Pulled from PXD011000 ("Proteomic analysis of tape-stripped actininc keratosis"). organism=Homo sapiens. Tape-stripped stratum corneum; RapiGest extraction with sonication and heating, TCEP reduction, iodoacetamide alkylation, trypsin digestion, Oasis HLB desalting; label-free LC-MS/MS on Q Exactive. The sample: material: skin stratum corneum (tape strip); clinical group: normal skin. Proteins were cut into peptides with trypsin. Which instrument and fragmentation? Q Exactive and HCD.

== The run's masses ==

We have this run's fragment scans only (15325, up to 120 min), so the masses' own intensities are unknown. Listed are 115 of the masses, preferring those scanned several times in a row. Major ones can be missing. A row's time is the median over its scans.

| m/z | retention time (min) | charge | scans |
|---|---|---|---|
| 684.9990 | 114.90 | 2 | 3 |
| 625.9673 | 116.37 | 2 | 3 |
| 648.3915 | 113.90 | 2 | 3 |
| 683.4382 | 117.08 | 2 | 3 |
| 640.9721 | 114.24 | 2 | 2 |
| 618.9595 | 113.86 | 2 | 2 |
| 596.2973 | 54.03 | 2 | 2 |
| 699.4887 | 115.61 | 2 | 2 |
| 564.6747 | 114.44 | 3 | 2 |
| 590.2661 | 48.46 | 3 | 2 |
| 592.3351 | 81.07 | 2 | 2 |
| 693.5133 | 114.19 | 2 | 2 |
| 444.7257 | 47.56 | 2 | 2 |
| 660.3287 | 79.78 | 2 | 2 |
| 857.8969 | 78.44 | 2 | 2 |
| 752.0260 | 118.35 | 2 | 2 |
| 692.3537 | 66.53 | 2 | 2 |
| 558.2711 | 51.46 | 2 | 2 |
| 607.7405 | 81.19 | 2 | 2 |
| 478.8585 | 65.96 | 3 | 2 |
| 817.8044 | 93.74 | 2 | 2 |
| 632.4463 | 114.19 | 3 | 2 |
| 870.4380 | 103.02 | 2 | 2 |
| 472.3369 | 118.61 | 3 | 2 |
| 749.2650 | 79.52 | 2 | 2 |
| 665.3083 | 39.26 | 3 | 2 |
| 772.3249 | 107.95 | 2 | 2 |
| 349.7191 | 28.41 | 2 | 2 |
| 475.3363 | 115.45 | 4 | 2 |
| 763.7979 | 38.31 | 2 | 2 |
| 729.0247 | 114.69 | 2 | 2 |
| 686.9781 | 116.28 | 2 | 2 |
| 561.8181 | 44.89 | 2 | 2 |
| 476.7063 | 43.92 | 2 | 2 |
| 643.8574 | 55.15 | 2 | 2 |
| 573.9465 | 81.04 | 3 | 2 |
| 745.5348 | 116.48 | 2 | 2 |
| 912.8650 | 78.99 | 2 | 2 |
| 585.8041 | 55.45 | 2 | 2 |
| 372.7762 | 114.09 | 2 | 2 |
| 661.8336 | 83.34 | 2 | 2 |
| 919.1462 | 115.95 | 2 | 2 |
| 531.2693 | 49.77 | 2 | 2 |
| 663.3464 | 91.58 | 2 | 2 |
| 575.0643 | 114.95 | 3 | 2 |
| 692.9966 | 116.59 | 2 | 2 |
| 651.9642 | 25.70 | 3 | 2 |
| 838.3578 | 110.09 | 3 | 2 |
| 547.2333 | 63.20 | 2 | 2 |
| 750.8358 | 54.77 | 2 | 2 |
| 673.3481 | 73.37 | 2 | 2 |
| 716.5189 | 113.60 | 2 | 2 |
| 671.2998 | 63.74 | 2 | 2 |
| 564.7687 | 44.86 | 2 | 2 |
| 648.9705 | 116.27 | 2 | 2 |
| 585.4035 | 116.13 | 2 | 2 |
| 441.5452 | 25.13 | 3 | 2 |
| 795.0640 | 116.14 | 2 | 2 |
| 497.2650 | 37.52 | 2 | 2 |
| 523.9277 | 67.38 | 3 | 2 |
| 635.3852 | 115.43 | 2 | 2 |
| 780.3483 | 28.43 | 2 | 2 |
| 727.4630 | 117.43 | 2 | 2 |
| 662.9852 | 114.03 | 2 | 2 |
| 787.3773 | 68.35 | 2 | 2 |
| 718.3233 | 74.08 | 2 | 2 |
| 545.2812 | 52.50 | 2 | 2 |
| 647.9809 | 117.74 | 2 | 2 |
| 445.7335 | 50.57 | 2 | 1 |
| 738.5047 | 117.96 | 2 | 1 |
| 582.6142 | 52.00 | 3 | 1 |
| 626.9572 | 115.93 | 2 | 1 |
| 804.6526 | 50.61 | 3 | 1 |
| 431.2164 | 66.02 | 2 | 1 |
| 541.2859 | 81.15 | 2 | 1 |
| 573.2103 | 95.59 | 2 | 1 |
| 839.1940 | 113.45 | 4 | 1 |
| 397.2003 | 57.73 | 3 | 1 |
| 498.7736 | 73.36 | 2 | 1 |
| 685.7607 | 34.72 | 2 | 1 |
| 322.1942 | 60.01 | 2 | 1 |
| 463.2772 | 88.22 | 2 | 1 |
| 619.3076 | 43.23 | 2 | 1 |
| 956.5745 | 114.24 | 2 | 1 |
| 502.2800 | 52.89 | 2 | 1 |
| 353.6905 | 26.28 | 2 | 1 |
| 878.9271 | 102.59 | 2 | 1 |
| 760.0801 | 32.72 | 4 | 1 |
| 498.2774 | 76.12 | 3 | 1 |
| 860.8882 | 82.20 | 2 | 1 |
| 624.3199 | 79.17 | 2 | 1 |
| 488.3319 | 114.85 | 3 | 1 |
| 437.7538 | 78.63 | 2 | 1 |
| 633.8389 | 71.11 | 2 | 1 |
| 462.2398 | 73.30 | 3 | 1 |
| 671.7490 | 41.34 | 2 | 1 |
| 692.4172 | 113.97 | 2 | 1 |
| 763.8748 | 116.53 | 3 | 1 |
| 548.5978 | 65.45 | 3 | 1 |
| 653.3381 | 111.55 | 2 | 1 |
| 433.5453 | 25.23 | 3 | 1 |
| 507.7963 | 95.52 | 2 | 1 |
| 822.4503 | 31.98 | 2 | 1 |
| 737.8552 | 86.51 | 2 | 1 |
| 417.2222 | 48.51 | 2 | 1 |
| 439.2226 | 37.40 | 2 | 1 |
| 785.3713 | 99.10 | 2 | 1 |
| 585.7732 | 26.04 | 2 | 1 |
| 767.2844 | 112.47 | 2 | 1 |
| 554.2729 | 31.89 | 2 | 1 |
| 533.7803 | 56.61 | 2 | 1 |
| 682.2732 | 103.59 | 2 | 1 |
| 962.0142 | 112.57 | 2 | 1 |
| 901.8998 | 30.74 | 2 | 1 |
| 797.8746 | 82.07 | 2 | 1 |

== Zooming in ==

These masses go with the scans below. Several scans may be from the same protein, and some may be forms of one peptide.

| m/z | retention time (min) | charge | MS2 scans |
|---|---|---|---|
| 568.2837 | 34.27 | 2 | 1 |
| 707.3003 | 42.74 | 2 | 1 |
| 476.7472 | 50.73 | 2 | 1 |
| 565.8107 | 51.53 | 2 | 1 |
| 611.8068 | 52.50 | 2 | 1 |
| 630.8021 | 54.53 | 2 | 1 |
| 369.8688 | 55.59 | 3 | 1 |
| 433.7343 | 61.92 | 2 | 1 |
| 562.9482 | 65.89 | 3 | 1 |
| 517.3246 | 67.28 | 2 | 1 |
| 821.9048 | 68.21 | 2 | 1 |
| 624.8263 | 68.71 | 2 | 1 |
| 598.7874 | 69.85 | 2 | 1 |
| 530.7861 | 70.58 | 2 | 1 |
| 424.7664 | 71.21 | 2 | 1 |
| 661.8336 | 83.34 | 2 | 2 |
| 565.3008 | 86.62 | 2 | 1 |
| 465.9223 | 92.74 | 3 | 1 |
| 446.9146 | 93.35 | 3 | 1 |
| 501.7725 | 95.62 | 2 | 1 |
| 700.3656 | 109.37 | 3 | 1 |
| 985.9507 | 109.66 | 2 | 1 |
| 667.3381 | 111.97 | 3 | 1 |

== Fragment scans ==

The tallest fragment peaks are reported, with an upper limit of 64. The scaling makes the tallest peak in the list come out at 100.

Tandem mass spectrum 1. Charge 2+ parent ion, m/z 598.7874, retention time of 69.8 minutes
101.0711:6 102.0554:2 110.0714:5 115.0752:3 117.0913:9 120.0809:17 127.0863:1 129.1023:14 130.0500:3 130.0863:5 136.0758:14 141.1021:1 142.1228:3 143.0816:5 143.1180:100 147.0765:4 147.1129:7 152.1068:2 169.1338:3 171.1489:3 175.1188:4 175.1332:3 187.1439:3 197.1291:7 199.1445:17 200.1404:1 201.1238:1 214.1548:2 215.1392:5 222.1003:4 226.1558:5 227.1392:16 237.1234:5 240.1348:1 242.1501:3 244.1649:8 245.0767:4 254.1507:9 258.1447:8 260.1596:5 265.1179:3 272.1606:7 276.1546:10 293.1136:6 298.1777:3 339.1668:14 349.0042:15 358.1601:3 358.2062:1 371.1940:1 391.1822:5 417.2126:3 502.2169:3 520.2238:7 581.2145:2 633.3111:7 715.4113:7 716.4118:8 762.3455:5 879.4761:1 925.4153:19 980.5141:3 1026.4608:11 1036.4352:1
Annotated peaks: y_1 (147.1129), y_2 (276.1546), y_3 (391.1822), y_4 (520.2238), y_5 (633.3111), y_6 (762.3455), y_7 (925.4153), y_8 (1026.4608), b_2 (272.1606), y_1-H2O (129.1023), y_1-NH3 (130.0863), y_2-H2O (258.1447), y_4-H2O (502.2169), b_2-H2O (254.1507), b_3-H2O (417.2126), a_1 (143.1180), a_2 (244.1649), internal TY-CO (237.1234), internal ED (245.0767), internal TY (265.1179), internal YE (293.1136), internal IED (358.1601), Imm-E (102.0554), Imm-Y (136.0758)
Rank 1: (cam)-LTYEIEDEK, 85%

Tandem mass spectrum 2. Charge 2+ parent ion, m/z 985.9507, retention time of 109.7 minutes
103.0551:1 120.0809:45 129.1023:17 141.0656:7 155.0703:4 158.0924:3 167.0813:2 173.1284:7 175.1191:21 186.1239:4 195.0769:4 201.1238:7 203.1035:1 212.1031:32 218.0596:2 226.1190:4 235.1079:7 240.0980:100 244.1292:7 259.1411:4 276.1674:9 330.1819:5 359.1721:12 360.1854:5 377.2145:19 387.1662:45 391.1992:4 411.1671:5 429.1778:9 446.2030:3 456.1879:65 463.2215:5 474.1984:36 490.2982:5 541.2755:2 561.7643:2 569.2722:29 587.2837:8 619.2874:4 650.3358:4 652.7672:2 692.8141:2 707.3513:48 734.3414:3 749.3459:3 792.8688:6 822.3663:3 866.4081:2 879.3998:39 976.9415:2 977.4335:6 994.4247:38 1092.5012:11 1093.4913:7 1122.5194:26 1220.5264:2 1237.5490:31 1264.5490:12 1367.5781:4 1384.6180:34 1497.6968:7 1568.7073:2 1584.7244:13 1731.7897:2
Annotated peaks: -
Rank 1: none found

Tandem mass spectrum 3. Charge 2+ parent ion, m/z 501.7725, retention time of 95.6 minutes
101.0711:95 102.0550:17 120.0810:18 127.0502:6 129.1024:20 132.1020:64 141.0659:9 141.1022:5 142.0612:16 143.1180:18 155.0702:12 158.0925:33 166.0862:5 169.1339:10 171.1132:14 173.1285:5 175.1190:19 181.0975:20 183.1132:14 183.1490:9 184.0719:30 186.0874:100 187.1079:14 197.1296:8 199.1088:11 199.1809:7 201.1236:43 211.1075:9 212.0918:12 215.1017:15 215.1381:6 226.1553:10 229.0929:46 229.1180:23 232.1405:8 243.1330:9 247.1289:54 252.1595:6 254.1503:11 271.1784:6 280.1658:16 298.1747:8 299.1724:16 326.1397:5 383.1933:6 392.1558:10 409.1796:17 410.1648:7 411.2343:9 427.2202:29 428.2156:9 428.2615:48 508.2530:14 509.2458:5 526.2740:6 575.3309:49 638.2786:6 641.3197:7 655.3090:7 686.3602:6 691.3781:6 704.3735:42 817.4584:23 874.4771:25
Annotated peaks: y_4 (575.3309), y_5 (704.3735), y_6 (817.4584), b_1 (186.0874), b_2 (299.1724), b_3 (428.2156), y_1-H2O (129.1024), y_5-H2O (686.3602), a_1 (158.0925), a_2 (271.1784), Imm-Q (101.0711), Imm-E (102.0550)
Rank 1: (cam)-QIEKNWK, 60%

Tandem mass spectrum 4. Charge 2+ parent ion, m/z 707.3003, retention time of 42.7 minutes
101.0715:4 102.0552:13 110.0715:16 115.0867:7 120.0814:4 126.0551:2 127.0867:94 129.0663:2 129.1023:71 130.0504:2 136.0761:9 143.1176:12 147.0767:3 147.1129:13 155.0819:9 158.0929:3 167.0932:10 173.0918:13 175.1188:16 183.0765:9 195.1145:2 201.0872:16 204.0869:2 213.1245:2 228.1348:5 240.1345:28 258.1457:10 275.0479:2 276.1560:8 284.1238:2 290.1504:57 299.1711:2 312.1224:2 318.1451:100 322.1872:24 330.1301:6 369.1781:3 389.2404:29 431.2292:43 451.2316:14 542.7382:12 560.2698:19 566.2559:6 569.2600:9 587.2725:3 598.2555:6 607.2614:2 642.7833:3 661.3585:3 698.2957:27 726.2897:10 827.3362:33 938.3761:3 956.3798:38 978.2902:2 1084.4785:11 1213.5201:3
Annotated peaks: y_1 (175.1188), y_2 (322.1872), y_3 (451.2316), y_4 (566.2559), y_5 (726.2897), y_6 (827.3362), y_7 (956.3798), y_8 (1084.4785), y_8²⁺ (542.7382), y_9 (1213.5201), y_9²⁺ (607.2614), y_10²⁺ (642.7833), b_2 (201.0872), b_3 (330.1301), b_5 (587.2725), y_1-NH3 (158.0929), y_7-H2O (938.3761), y_9-H2O²⁺ (598.2555), b_2-H2O (183.0765), b_3-H2O (312.1224), b_5-H2O (569.2600), a_1 (102.0552), a_2 (173.0918), precursor-H2O²⁺ (698.2957), Imm-F (120.0814)
Rank 1: EAEKETC(cam)DEFR, 99%

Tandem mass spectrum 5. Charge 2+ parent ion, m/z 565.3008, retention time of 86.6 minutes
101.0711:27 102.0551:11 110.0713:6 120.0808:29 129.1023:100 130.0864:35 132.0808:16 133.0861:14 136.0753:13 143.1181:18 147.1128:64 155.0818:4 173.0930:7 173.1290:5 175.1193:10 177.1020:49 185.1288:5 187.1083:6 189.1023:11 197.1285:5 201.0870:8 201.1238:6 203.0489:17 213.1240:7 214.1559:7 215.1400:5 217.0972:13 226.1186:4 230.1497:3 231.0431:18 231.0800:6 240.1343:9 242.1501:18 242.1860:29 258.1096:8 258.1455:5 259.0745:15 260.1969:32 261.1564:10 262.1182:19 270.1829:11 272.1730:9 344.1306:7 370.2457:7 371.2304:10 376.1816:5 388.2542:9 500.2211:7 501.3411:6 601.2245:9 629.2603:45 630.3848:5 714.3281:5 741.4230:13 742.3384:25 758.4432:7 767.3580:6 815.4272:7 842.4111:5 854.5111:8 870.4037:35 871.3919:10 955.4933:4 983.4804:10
Annotated peaks: y_1 (147.1128), y_2 (260.1969), y_3 (388.2542), y_4 (501.3411), y_5 (630.3848), y_6 (758.4432), b_2 (259.0745), b_4 (500.2211), b_5 (629.2603), b_6 (742.3384), b_7 (870.4037), b_8 (983.4804), y_1-H2O (129.1023), y_1-NH3 (130.0864), y_2-H2O (242.1860), y_3-H2O (370.2457), y_3-NH3 (371.2304), y_6-NH3 (741.4230), y_7-NH3 (854.5111), a_2 (231.0800), a_7 (842.4111), a_8 (955.4933), Imm-Q (101.0711), Imm-E (102.0551)
Rank 1: M(ox)E(-h2o)LQEIQLK, 65% or M(ox)E(-h2o)IQEIQLK, 25%
The I/L forms fit the peaks equally well.

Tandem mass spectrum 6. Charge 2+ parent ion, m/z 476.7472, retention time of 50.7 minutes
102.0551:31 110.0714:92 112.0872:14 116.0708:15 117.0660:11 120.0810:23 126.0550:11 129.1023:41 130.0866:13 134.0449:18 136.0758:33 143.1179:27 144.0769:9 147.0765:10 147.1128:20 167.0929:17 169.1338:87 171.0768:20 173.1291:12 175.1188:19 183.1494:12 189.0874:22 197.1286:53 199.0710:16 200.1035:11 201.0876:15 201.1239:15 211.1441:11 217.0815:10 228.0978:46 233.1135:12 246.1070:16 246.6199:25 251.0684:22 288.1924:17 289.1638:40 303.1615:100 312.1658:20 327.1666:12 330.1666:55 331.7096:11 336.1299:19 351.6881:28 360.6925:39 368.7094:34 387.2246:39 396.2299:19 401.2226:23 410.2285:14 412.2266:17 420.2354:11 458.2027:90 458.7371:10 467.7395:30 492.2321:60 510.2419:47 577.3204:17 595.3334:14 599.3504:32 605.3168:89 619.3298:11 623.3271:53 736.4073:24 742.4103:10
Annotated peaks: y_1 (134.0449), y_2 (233.1135), y_3 (330.1666), y_5 (599.3504), y_6 (736.4073), y_6²⁺ (368.7094), y_7²⁺ (412.2266), b_2 (217.0815), b_4 (510.2419), b_5 (623.3271), b_5²⁺ (312.1658), b_6²⁺ (360.6925), b_7²⁺ (410.2285), b_2-H2O (199.0710), b_3-H2O (336.1299), b_4-H2O (492.2321), b_4-H2O²⁺ (246.6199), b_5-H2O (605.3168), b_5-H2O²⁺ (303.1615), b_6-H2O²⁺ (351.6881), b_7-H2O²⁺ (401.2226), a_1 (102.0551), a_2 (189.0874), a_5 (595.3334), precursor-H2O²⁺ (467.7395), internal PV-CO (169.1338), internal LP-CO (183.1494), internal PV (197.1286), internal LP (211.1441), Imm-H (110.0714), Imm-R-NH3 (112.0872)
Rank 1: ESHRLPVD, 99%

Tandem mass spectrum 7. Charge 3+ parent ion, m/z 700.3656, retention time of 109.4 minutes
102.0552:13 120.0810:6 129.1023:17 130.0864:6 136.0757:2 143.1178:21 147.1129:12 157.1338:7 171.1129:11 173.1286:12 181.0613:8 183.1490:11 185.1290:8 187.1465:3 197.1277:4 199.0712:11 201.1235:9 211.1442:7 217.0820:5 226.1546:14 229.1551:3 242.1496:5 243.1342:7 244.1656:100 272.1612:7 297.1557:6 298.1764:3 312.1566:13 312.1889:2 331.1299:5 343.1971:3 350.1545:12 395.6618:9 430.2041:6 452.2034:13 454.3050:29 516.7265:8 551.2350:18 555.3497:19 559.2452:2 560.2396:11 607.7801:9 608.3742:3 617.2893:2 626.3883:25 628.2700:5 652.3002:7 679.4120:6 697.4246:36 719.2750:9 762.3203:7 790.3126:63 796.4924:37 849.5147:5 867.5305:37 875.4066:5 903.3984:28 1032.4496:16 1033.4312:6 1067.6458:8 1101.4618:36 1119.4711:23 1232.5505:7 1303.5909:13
Annotated peaks: y_1 (147.1129), y_2 (244.1656), y_4 (454.3050), y_5 (555.3497), y_6 (626.3883), y_7 (697.4246), y_8 (796.4924), y_9 (867.5305), y_11 (1067.6458), b_4 (430.2041), b_5 (559.2452), b_6 (719.2750), b_7 (790.3126), b_7²⁺ (395.6618), b_8 (903.3984), b_8²⁺ (452.2034), b_9 (1032.4496), b_9²⁺ (516.7265), b_10 (1119.4711), b_10²⁺ (560.2396), b_11 (1232.5505), b_12 (1303.5909), b_12²⁺ (652.3002), y_1-H2O (129.1023), y_1-NH3 (130.0864), y_2-H2O (226.1546), y_6-H2O (608.3742), y_7-H2O (679.4120), y_9-H2O (849.5147), b_10-H2O (1101.4618), b_10-H2O²⁺ (551.2350), b_11-H2O²⁺ (607.7801), a_7 (762.3203), a_8 (875.4066), internal AV-CO (143.1178), internal AI-CO (157.1338), internal AV (171.1129), internal SI-CO (173.1286), internal PI-CO (183.1490), internal AI (185.1290), internal TD-H2O (199.0712), internal SI (201.1235), internal PI (211.1442), internal TD (217.0820), internal AVA (242.1496), internal IE (243.1342), internal SIA (272.1612), internal TPI (312.1889), internal VAAT (343.1971), Imm-E (102.0552)
Rank 1: RGTDEC(cam)AIESIAVAATPIPK, 99%

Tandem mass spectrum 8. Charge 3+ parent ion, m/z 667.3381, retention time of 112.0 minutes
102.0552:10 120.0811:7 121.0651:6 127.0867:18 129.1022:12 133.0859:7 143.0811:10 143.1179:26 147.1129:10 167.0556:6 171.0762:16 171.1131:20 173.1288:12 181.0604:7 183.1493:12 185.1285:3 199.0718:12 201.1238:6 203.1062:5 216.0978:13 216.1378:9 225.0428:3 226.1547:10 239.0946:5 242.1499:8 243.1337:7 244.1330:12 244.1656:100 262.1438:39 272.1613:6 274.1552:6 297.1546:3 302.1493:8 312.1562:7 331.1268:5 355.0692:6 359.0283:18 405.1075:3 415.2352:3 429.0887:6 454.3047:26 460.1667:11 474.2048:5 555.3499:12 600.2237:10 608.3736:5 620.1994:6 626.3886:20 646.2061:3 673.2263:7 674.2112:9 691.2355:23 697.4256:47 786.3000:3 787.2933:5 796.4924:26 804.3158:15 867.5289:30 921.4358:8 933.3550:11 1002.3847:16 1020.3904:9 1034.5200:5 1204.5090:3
Against scan 7, the neutral mass is about 99.08 Da lighter. Shared peaks include that scan's y_1, y_2, y_4, y_5, y_6, y_7, y_8 and y_9. Shifted by that mass: that scan's b_4 to 331.1268 (b_3 here), b_5 to 460.1667 (b_4 here), b_6 to 620.1994 (b_5 here), b_7 to 691.2355 (b_6 here), b_8 to 804.3158 (b_7 here).
Annotated peaks: y_1 (147.1129), y_2 (244.1656), y_4 (454.3047), y_5 (555.3499), y_6 (626.3886), y_7 (697.4256), y_8 (796.4924), y_9 (867.5289), b_2 (216.0978), b_3 (331.1268), b_4 (460.1667), b_5 (620.1994), b_6 (691.2355), b_7 (804.3158), b_8 (933.3550), b_9 (1020.3904), b_11 (1204.5090), y_1-H2O (129.1022), y_2-H2O (226.1547), y_6-H2O (608.3736), b_6-H2O (673.2263), b_7-H2O (786.3000), b_9-H2O (1002.3847), internal AA (143.0811), internal AV-CO (143.1179), internal AV (171.1131), internal SI-CO (173.1288), internal AI (185.1285), internal SI (201.1238), internal AVA (242.1499), internal IE (243.1337), internal SIA (272.1613), internal DEC(cam) (405.1075), internal EC(cam)AI (474.2048), Imm-E (102.0552)
Rank 1: (cam)-GTDEC(cam)AIESIAVAATPIPK, 60%

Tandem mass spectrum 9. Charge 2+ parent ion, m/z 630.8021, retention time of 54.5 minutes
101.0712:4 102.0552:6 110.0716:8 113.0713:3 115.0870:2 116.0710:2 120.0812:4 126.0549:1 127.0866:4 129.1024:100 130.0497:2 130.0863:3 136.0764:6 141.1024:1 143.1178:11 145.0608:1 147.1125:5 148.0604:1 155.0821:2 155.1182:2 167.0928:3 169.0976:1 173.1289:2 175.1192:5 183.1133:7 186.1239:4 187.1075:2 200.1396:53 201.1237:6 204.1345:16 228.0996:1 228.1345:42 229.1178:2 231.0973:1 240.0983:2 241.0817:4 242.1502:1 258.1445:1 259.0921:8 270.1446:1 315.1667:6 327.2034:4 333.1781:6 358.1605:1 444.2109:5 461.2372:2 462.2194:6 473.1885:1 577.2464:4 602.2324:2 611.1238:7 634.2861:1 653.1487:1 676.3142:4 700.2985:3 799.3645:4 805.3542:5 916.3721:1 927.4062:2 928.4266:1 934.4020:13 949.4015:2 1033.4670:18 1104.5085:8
Annotated peaks: y_1 (147.1125), y_2 (204.1345), y_3 (333.1781), y_4 (462.2194), y_5 (577.2464), y_6 (676.3142), y_7 (805.3542), y_8 (934.4020), y_9 (1033.4670), y_10 (1104.5085), b_2 (228.1345), b_3 (327.2034), b_8 (928.4266), y_1-NH3 (130.0863), y_2-H2O (186.1239), y_2-NH3 (187.1075), y_3-H2O (315.1667), y_4-H2O (444.2109), a_1 (129.1024), a_2 (200.1396), internal VE-CO (201.1237), internal VE (229.1178), internal EE-CO (231.0973), internal EE-H2O (241.0817), internal EE (259.0921), internal VEE (358.1605), internal EEVD (473.1885), Imm-E (102.0552)
Rank 1: (cam)-VAVEEVDEEGK, 85%

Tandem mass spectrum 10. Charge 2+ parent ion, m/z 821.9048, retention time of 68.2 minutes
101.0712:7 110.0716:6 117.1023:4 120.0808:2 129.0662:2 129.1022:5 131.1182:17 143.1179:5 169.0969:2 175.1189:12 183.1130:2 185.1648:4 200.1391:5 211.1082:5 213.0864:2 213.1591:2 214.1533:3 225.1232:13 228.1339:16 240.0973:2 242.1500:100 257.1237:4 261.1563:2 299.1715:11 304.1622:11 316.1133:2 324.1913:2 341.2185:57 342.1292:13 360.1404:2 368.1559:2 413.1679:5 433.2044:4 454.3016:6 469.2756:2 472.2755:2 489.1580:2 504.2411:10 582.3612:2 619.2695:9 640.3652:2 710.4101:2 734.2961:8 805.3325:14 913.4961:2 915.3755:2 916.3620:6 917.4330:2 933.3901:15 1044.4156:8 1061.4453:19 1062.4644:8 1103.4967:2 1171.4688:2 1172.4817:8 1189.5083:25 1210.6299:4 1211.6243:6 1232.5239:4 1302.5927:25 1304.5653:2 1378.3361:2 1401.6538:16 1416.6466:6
Annotated peaks: y_1 (175.1189), y_2 (304.1622), y_3 (433.2044), y_4 (504.2411), y_5 (619.2695), y_6 (734.2961), y_7 (805.3325), y_8 (933.3901), y_9 (1061.4453), y_10 (1189.5083), y_11 (1302.5927), y_12 (1401.6538), b_2 (242.1500), b_3 (341.2185), b_4 (454.3016), b_5 (582.3612), y_8-H2O (915.3755), y_8-NH3 (916.3620), y_9-NH3 (1044.4156), y_10-NH3 (1172.4817), b_2-NH3 (225.1232), b_3-NH3 (324.1913), a_2 (214.1533), internal VL-CO (185.1648), internal QV-CO (200.1391), internal VL (213.1591), internal QV (228.1339), internal QQ (257.1237), internal DAE (316.1133), internal QVLQ (469.2756), Imm-Q (101.0712)
Rank 1: IQVLQQQADDAEER, 99%

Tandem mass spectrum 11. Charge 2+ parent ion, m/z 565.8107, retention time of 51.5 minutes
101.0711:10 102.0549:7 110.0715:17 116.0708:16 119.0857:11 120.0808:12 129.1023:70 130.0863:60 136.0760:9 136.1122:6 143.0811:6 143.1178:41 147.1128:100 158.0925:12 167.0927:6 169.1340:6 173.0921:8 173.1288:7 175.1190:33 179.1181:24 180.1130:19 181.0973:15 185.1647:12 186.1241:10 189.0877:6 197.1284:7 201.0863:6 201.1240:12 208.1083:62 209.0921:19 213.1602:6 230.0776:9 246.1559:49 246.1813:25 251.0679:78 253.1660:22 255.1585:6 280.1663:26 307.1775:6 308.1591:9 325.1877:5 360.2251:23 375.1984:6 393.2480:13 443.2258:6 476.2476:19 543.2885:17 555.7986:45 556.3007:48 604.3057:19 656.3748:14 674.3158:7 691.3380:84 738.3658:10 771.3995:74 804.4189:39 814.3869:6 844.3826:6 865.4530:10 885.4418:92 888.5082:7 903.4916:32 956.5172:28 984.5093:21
Annotated peaks: y_1 (147.1128), y_2 (246.1813), y_3 (360.2251), b_4 (543.2885), b_5 (656.3748), b_6 (771.3995), b_7 (885.4418), b_7²⁺ (443.2258), b_8 (984.5093), y_1-H2O (129.1023), y_1-NH3 (130.0863), a_1 (143.1178), a_8 (956.5172), Imm-E (102.0549)
Rank 1: (cam)-LRSEIDNVK, 35% or LRSE(cam)IDNVK, 25%
Positional isomers that this scan does not fully resolve.

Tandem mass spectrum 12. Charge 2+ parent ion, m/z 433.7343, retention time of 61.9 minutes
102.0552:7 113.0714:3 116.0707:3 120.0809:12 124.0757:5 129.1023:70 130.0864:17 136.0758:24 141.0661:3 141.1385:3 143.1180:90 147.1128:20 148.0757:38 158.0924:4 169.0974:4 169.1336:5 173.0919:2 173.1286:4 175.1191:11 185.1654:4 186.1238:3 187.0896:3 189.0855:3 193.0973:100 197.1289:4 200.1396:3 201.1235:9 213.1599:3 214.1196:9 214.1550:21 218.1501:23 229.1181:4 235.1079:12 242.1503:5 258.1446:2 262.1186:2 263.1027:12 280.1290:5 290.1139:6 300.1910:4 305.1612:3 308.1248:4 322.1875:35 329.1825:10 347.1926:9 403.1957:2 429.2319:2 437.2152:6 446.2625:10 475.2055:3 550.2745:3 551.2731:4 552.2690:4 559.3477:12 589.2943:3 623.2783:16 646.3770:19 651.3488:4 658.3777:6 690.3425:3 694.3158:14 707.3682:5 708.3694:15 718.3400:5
Annotated peaks: y_1 (147.1128), y_2 (218.1501), y_3 (347.1926), y_4 (446.2625), y_5 (559.3477), y_6 (646.3770), b_2 (308.1248), y_1-H2O (129.1023), y_1-NH3 (130.0864), y_2-H2O (200.1396), y_2-NH3 (201.1235), y_3-H2O (329.1825), y_4-NH3 (429.2319), b_2-H2O (290.1139), b_3-H2O (403.1957), a_1 (193.0973), a_2 (280.1290), internal SLV (300.1910), Imm-E (102.0552), Imm-Y (136.0758)
Rank 1: (cam)-YSLVEAK, 90%

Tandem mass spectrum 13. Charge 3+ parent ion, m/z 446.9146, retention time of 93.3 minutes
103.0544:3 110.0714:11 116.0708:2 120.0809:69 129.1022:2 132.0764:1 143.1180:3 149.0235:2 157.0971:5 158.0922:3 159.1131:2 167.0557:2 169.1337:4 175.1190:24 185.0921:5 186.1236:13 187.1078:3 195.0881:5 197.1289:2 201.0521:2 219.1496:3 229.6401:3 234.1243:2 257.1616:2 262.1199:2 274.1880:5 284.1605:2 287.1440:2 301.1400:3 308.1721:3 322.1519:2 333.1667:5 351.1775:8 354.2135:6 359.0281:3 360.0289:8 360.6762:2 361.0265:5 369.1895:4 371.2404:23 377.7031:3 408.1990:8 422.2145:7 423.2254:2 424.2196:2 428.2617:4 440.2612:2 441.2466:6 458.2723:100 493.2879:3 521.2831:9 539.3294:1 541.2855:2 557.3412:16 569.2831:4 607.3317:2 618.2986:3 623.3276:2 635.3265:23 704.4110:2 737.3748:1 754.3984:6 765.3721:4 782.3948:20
Annotated peaks: y_1 (175.1190), y_2 (274.1880), y_3 (371.2404), y_3²⁺ (186.1236), y_4 (458.2723), y_4²⁺ (229.6401), y_5 (557.3412), y_6 (704.4110), b_3 (351.1775), b_4 (408.1990), b_5 (521.2831), b_6 (635.3265), b_7 (782.3948), y_1-NH3 (158.0922), y_2-NH3 (257.1616), y_3-NH3 (354.2135), y_4-H2O (440.2612), y_5-H2O (539.3294), b_3-H2O (333.1667), b_6-NH3 (618.2986), b_7-NH3 (765.3721), a_5 (493.2879), a_6 (607.3317), a_7 (754.3984), internal SP-CO (157.0971), internal VS-CO (159.1131), internal PV-CO (169.1337), internal SP (185.0921), internal VS (187.1078), internal HG (195.0881), internal PV (197.1289), internal NF-CO (234.1243), internal NF (262.1199), internal VSP (284.1605), internal HGI (308.1721), internal HGIN (422.2145), Imm-H (110.0714), Imm-F (120.0809)
Rank 1: NVHGINFVSPVR, 99%

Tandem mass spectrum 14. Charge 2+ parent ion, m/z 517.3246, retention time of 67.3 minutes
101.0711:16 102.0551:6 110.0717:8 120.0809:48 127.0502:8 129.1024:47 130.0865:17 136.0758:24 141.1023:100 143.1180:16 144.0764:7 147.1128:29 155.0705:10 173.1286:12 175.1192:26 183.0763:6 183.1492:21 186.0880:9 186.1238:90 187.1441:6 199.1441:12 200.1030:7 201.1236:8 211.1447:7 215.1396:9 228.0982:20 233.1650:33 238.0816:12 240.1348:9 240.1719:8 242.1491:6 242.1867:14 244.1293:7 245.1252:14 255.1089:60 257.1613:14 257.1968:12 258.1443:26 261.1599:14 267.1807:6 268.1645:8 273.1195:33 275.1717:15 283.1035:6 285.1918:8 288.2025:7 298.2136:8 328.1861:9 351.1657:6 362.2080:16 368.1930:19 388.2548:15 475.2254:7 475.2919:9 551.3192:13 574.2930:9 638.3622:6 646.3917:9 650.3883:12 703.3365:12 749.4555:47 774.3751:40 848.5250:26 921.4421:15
Annotated peaks: y_1 (147.1128), y_2 (275.1717), y_3 (388.2548), y_4 (551.3192), y_5 (650.3883), y_6 (749.4555), y_7 (848.5250), b_1 (186.1238), b_2 (285.1918), b_5 (646.3917), y_1-H2O (129.1024), y_1-NH3 (130.0865), y_2-H2O (257.1613), y_2-NH3 (258.1443), b_2-H2O (267.1807), b_2-NH3 (268.1645), b_4-H2O²⁺ (233.1650), a_2 (257.1968), internal VVV (298.2136), internal VVY (362.2080), internal VVYL (475.2919), Imm-Q (101.0711), Imm-Y (136.0758)
Rank 1: (cam)-KVVVYLQK, 90%

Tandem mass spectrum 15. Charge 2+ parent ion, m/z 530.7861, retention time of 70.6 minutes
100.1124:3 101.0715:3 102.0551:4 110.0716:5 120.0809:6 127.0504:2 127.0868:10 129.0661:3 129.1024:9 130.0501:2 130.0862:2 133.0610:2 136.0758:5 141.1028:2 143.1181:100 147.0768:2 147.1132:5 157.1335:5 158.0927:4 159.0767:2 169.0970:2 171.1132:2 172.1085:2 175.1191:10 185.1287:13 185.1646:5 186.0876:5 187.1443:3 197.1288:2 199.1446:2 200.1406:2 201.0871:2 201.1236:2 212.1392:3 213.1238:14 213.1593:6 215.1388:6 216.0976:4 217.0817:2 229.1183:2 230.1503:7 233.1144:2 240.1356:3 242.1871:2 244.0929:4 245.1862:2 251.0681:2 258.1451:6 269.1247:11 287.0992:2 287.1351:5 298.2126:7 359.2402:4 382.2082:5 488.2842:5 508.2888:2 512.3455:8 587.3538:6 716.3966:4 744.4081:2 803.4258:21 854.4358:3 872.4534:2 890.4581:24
Annotated peaks: y_1 (175.1191), y_3 (359.2402), y_4 (488.2842), y_5 (587.3538), y_6 (716.3966), y_7 (803.4258), y_8 (890.4581), b_1 (171.1132), b_2 (258.1451), y_1-NH3 (158.0927), y_8-H2O (872.4534), b_2-H2O (240.1356), a_1 (143.1181), a_2 (230.1503), internal AL-CO (157.1335), internal AL (185.1287), internal EA (201.0871), internal EV-CO (201.1236), internal SE (217.0817), internal EV (229.1183), Imm-E (102.0551)
Rank 1: (cam)-LSSEVEALR, 85%

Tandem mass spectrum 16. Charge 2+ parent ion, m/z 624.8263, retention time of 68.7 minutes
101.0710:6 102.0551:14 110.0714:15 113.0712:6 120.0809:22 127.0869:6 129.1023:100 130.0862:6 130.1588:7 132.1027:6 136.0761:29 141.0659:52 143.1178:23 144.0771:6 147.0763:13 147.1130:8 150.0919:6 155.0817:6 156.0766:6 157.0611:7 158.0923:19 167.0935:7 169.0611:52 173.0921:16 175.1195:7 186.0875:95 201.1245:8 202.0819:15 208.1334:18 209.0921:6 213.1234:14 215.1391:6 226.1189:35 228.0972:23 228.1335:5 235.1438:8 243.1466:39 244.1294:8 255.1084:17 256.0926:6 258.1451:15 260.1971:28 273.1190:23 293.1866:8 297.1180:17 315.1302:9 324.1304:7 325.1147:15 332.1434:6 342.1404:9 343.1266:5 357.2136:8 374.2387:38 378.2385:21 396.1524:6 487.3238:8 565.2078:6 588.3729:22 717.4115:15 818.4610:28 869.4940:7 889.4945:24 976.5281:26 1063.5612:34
Annotated peaks: y_1 (132.1027), y_2 (260.1971), y_3 (374.2387), y_4 (487.3238), y_5 (588.3729), y_6 (717.4115), y_7 (818.4610), y_8 (889.4945), y_9 (976.5281), y_10 (1063.5612), b_2 (186.0875), b_3 (273.1190), y_3-NH3 (357.2136), b_2-NH3 (169.0611), b_3-H2O (255.1084), b_3-NH3 (256.0926), b_4-H2O (342.1404), b_4-NH3 (343.1266), a_2 (158.0923), internal AT-H2O (155.0817), internal AT (173.0921), internal NS (202.0819), internal TI (215.1391), internal IN (228.1335), internal NK (243.1466), internal TET (332.1434), Imm-E (102.0551)
Rank 1: ANSSATETINKL, 99%

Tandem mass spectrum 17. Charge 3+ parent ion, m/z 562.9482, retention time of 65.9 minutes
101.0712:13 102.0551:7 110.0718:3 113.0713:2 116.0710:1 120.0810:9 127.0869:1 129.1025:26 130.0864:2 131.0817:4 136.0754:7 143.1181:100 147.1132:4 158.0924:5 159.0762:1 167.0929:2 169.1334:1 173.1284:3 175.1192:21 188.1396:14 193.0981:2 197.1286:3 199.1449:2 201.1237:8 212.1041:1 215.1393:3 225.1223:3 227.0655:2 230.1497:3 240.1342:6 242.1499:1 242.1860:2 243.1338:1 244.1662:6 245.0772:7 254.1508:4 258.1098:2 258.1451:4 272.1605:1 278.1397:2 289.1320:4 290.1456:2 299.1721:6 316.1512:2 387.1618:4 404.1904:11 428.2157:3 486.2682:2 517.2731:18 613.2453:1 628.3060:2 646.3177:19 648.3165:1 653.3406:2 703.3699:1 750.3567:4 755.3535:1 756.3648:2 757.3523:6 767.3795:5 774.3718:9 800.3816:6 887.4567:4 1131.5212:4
Annotated peaks: y_1 (175.1192), y_2 (290.1456), y_3 (404.1904), y_4 (517.2731), y_5 (646.3177), y_6 (774.3718), y_7 (887.4567), y_9 (1131.5212), b_2 (299.1721), b_3 (428.2157), b_6 (800.3816), y_1-NH3 (158.0924), y_3-NH3 (387.1618), y_5-H2O (628.3060), y_6-H2O (756.3648), y_6-NH3 (757.3523), y_12-NH3²⁺ (750.3567), a_1 (143.1181), internal EL-CO (215.1393), internal EL-H2O (225.1223), internal ED-H2O (227.0655), internal EK-CO (230.1497), internal EK-H2O (240.1342), internal LQ (242.1499), internal EL (243.1338), internal ED (245.0772), internal QE (258.1098), internal EK (258.1451), Imm-Q (101.0712), Imm-E (102.0551)
Rank 1: (cam)-LQEKEDLQELNDR, 70%

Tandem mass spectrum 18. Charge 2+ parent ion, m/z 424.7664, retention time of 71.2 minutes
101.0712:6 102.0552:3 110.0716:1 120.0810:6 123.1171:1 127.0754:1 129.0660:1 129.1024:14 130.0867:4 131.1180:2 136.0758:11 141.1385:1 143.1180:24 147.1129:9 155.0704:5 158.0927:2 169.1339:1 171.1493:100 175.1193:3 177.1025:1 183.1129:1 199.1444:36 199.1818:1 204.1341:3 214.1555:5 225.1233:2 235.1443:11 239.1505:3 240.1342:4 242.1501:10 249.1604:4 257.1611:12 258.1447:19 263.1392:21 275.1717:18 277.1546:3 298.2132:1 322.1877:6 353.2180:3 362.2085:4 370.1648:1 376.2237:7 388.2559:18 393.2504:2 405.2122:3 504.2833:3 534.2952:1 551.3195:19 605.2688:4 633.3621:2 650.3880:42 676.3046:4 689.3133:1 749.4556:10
Relative to scan 14, this peptide measures about 185.12 Da lighter. Shared peaks include scan 14's y_1, y_2, y_3, y_4, y_5 and y_6.
Annotated peaks: y_1 (147.1129), y_2 (275.1717), y_3 (388.2559), y_4 (551.3195), y_5 (650.3880), y_6 (749.4556), b_2 (199.1444), b_3 (298.2132), y_1-H2O (129.1024), y_1-NH3 (130.0867), y_2-H2O (257.1611), y_2-NH3 (258.1447), y_4-NH3 (534.2952), y_5-NH3 (633.3621), a_2 (171.1493), internal LQ-CO (214.1555), internal VY-CO (235.1443), internal LQ (242.1501), internal YL-CO (249.1604), internal VY (263.1392), internal YL (277.1546), internal VVY (362.2085), internal VYL (376.2237), internal YLQ (405.2122), internal VYLQ (504.2833), Imm-Q (101.0712), Imm-Y (136.0758)
Rank 1: VVVYLQK, 99%

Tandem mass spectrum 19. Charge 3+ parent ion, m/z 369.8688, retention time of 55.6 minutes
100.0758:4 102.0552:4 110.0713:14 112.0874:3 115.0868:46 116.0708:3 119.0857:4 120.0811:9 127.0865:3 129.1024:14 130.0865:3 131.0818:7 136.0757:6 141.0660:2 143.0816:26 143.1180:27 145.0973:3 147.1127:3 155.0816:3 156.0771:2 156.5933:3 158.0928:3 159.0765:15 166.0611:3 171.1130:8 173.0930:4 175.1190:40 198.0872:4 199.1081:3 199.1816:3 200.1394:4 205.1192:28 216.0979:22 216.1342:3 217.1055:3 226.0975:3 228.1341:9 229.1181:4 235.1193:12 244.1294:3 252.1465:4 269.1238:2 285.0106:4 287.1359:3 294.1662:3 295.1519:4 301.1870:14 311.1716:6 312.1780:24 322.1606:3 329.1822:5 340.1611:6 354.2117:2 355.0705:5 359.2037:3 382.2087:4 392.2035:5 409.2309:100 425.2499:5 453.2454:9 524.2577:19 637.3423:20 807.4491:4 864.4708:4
Annotated peaks: y_1 (175.1190), y_2 (312.1780), y_2²⁺ (156.5933), y_3 (409.2309), y_3²⁺ (205.1192), y_4 (524.2577), y_5 (637.3423), y_7 (807.4491), y_8 (864.4708), b_2 (143.0816), b_3 (244.1294), y_1-NH3 (158.0928), y_2-H2O (294.1662), y_2-NH3 (295.1519), y_3-NH3 (392.2035), b_5-H2O (340.1611), b_6-H2O (453.2454), a_2 (115.0868), a_3 (216.1342), internal TG-CO (131.0818), internal TG-H2O (141.0660), internal GI-CO (143.1180), internal AT-CO (145.0973), internal AT-H2O (155.0816), internal TG (159.0765), internal GI (171.1130), internal AT (173.0930), internal TGG-H2O (198.0872), internal TGG (216.0979), internal GGI (228.1341), internal ID (229.1181), internal PH (235.1193), internal ATGG (287.1359), internal TGGI (329.1822), Imm-H (110.0713), Imm-R-NH3 (112.0874)
Rank 1: AATGGIIDPHR, 99%

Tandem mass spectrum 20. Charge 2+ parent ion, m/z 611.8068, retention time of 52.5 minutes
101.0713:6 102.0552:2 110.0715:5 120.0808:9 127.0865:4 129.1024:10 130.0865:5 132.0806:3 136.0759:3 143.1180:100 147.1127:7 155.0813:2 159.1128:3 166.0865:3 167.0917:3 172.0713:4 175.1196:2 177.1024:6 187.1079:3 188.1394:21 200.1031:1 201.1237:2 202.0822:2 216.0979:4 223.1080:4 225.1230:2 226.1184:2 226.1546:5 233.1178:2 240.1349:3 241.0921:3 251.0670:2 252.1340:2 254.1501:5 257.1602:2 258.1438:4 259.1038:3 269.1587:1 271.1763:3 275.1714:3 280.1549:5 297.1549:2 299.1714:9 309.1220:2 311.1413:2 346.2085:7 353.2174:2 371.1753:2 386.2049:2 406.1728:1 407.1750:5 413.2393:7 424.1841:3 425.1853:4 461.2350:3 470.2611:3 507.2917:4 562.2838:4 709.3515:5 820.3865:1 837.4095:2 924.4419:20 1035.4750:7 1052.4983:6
Annotated peaks: y_1 (147.1127), y_2 (275.1714), y_3 (346.2085), y_4 (461.2350), y_5 (562.2838), y_6 (709.3515), y_7 (837.4095), y_8 (924.4419), y_9 (1052.4983), b_2 (299.1714), b_3 (386.2049), y_1-H2O (129.1024), y_1-NH3 (130.0865), y_2-H2O (257.1602), y_2-NH3 (258.1438), y_7-NH3 (820.3865), y_9-NH3 (1035.4750), a_1 (143.1180), a_2 (271.1763), internal AQ (200.1031), internal QS (216.0979), Imm-Q (101.0713), Imm-F (120.0808)
Rank 1: (cam)-IQSQFTDAQK, 90%

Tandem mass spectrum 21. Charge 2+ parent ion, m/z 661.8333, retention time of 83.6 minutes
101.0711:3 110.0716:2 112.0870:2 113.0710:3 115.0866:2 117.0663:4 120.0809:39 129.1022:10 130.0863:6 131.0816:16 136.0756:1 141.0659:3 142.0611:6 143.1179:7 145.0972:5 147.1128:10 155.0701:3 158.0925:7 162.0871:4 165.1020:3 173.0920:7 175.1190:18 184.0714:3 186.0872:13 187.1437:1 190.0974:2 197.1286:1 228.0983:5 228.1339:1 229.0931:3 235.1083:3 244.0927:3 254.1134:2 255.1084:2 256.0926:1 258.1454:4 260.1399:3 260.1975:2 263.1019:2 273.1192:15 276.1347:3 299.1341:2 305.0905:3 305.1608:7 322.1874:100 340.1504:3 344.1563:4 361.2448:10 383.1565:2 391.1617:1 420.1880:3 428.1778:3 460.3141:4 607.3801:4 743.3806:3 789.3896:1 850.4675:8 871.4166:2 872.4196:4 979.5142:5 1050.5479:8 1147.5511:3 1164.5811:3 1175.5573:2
Annotated peaks: y_1 (147.1128), y_2 (260.1975), y_3 (361.2448), y_4 (460.3141), y_5 (607.3801), y_7 (850.4675), y_8 (979.5142), y_9 (1050.5479), y_10 (1164.5811), b_2 (273.1192), b_3 (344.1563), y_1-H2O (129.1022), y_1-NH3 (130.0863), b_2-H2O (255.1084), b_2-NH3 (256.0926), a_1 (131.0816), internal NEF (391.1617), Imm-F (120.0809)
Rank 1: (cam)-TNAENEFVTIK, 85%

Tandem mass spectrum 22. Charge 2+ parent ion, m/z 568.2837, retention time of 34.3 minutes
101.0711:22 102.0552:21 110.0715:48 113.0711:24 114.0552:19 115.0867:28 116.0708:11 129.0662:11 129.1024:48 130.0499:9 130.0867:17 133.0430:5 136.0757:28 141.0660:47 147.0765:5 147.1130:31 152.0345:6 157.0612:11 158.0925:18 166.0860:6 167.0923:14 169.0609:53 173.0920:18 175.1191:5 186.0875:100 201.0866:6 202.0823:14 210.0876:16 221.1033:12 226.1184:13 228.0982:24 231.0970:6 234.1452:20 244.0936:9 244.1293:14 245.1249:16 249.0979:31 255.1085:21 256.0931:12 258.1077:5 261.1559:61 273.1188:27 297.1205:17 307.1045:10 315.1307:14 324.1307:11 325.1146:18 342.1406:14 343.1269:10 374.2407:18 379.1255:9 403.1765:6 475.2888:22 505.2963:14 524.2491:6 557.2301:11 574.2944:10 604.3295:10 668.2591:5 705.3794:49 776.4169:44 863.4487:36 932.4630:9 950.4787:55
Compared with scan 16, this peptide measures about 113.09 Da lighter. Recurring here: that scan's b_2 and b_3. Moved by the same mass: that scan's y_2 to 147.1130 (y_1 here), y_3 to 261.1559 (y_2 here), y_4 to 374.2407 (y_3 here), y_5 to 475.2888 (y_4 here), y_6 to 604.3295 (y_5 here).
Annotated peaks: y_1 (147.1130), y_2 (261.1559), y_3 (374.2407), y_4 (475.2888), y_5 (604.3295), y_6 (705.3794), y_7 (776.4169), y_8 (863.4487), y_9 (950.4787), b_2 (186.0875), b_3 (273.1188), y_1-H2O (129.1024), y_1-NH3 (130.0867), y_2-NH3 (244.1293), y_9-H2O (932.4630), y_10-NH3²⁺ (524.2491), b_2-NH3 (169.0609), b_3-H2O (255.1085), b_3-NH3 (256.0931), b_4-H2O (342.1406), b_4-NH3 (343.1269), a_2 (158.0925), a_3 (245.1249), internal AT (173.0920), internal NS (202.0823), internal TE (231.0970), Imm-E (102.0552)
Rank 1: ANSSATETINK, 99%

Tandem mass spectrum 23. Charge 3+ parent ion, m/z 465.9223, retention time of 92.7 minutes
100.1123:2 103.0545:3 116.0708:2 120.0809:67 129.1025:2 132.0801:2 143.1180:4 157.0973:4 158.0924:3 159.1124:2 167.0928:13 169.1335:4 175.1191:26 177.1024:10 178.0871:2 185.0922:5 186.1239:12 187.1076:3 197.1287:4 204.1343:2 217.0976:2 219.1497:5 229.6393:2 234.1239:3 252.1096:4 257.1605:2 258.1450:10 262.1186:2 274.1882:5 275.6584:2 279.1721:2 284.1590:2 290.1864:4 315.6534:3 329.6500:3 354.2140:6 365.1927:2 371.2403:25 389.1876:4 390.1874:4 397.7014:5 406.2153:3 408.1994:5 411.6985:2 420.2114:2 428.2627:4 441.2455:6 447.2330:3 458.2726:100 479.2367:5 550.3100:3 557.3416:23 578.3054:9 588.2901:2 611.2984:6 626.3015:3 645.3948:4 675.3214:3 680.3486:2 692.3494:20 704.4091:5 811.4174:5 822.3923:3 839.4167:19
Annotated peaks: y_1 (175.1191), y_2 (274.1882), y_3 (371.2403), y_3²⁺ (186.1239), y_4 (458.2726), y_4²⁺ (229.6393), y_5 (557.3416), y_5²⁺ (279.1721), y_6 (704.4091), b_3 (408.1994), b_5 (578.3054), b_6 (692.3494), b_7 (839.4167), b_7²⁺ (420.2114), y_1-NH3 (158.0924), y_2-NH3 (257.1605), y_3-NH3 (354.2140), y_4-NH3 (441.2455), b_3-H2O (390.1874), b_6-NH3 (675.3214), b_7-NH3 (822.3923), b_7-NH3²⁺ (411.6985), a_5 (550.3100), a_7 (811.4174), internal SP-CO (157.0973), internal VS-CO (159.1124), internal PV-CO (169.1335), internal SP (185.0922), internal VS (187.1076), internal PV (197.1287), internal NF-CO (234.1239), internal NF (262.1186), internal VSP (284.1590), Imm-F (120.0809)
Rank 1: (cam)-NVHGINFVSPVR, 45% or NVH(cam)GINFVSPVR, 25%
Positional isomers that this scan does not fully resolve.

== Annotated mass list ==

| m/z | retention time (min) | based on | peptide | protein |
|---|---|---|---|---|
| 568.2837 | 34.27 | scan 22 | ANSSATETINK | DSP |
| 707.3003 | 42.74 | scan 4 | EAEKETC(cam)DEFR | SPINK5 |
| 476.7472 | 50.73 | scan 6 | ESHRLPVD | DSP |
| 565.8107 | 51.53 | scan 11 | (cam)-LRSEIDNVK (only a guess) | KRT1 (or a close relative), if the peptide is right |
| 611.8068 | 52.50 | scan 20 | (cam)-IQSQFTDAQK | DSP |
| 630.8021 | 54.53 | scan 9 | (cam)-VAVEEVDEEGK | LMNA |
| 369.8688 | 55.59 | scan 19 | AATGGIIDPHR | DSP |
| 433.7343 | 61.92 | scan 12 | (cam)-YSLVEAK | DSP |
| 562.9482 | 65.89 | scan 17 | (cam)-LQEKEDLQELNDR (uncertain) | LMNA, if the peptide is right |
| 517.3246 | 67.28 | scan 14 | (cam)-KVVVYLQK | CTSC |
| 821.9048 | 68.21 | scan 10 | IQVLQQQADDAEER | TPM3 (or a close relative) |
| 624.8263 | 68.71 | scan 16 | ANSSATETINKL | DSP |
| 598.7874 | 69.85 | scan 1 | (cam)-LTYEIEDEK | DSP |
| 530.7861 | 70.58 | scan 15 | (cam)-LSSEVEALR | DSP |
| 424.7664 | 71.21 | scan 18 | VVVYLQK | CTSC |
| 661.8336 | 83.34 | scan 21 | (cam)-TNAENEFVTIK | KRT1 (or a close relative) |
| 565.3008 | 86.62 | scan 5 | M(ox)E(-h2o)LQEIQLK (I or L uncertain) | TPM3 (or a close relative) |
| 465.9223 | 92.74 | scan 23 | (cam)-NVHGINFVSPVR (only a guess) | CTSC, if the peptide is right |
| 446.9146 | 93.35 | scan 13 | NVHGINFVSPVR | CTSC |
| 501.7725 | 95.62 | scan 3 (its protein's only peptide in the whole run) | (cam)-QIEKNWK (uncertain) | HEATR1, if the peptide is right (rests on one peptide) |
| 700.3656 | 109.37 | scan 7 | RGTDEC(cam)AIESIAVAATPIPK | CTSC |
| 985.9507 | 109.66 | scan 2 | unlabelled | - |
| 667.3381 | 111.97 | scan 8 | (cam)-GTDEC(cam)AIESIAVAATPIPK (uncertain) | CTSC, if the peptide is right |

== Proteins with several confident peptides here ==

- Scans 1, 6, 12, 15, 16, 19, 20 and 22: 8 peptides of Desmoplakin (DSP, P15924). These scans cover residues 608-617, 1114-1122, 1517-1528, 1657-1665, 2029-2035, 2053-2063 and 2382-2389 of its 2871 residues.
- Scans 5 and 10: 2 peptides of Isoform 2 of Tropomyosin alpha-3 chain (TPM3, P06753-2). These scans cover residues 14-27 and 105-113 of its 248 residues. Each could also come from a close relative.
- Scans 7, 13, 14 and 18: 4 peptides of Dipeptidyl peptidase 1 (CTSC, P53634). These scans cover residues 63-70, 239-250 and 443-462 of its 463 residues. Scans 8 and 23 may belong here too.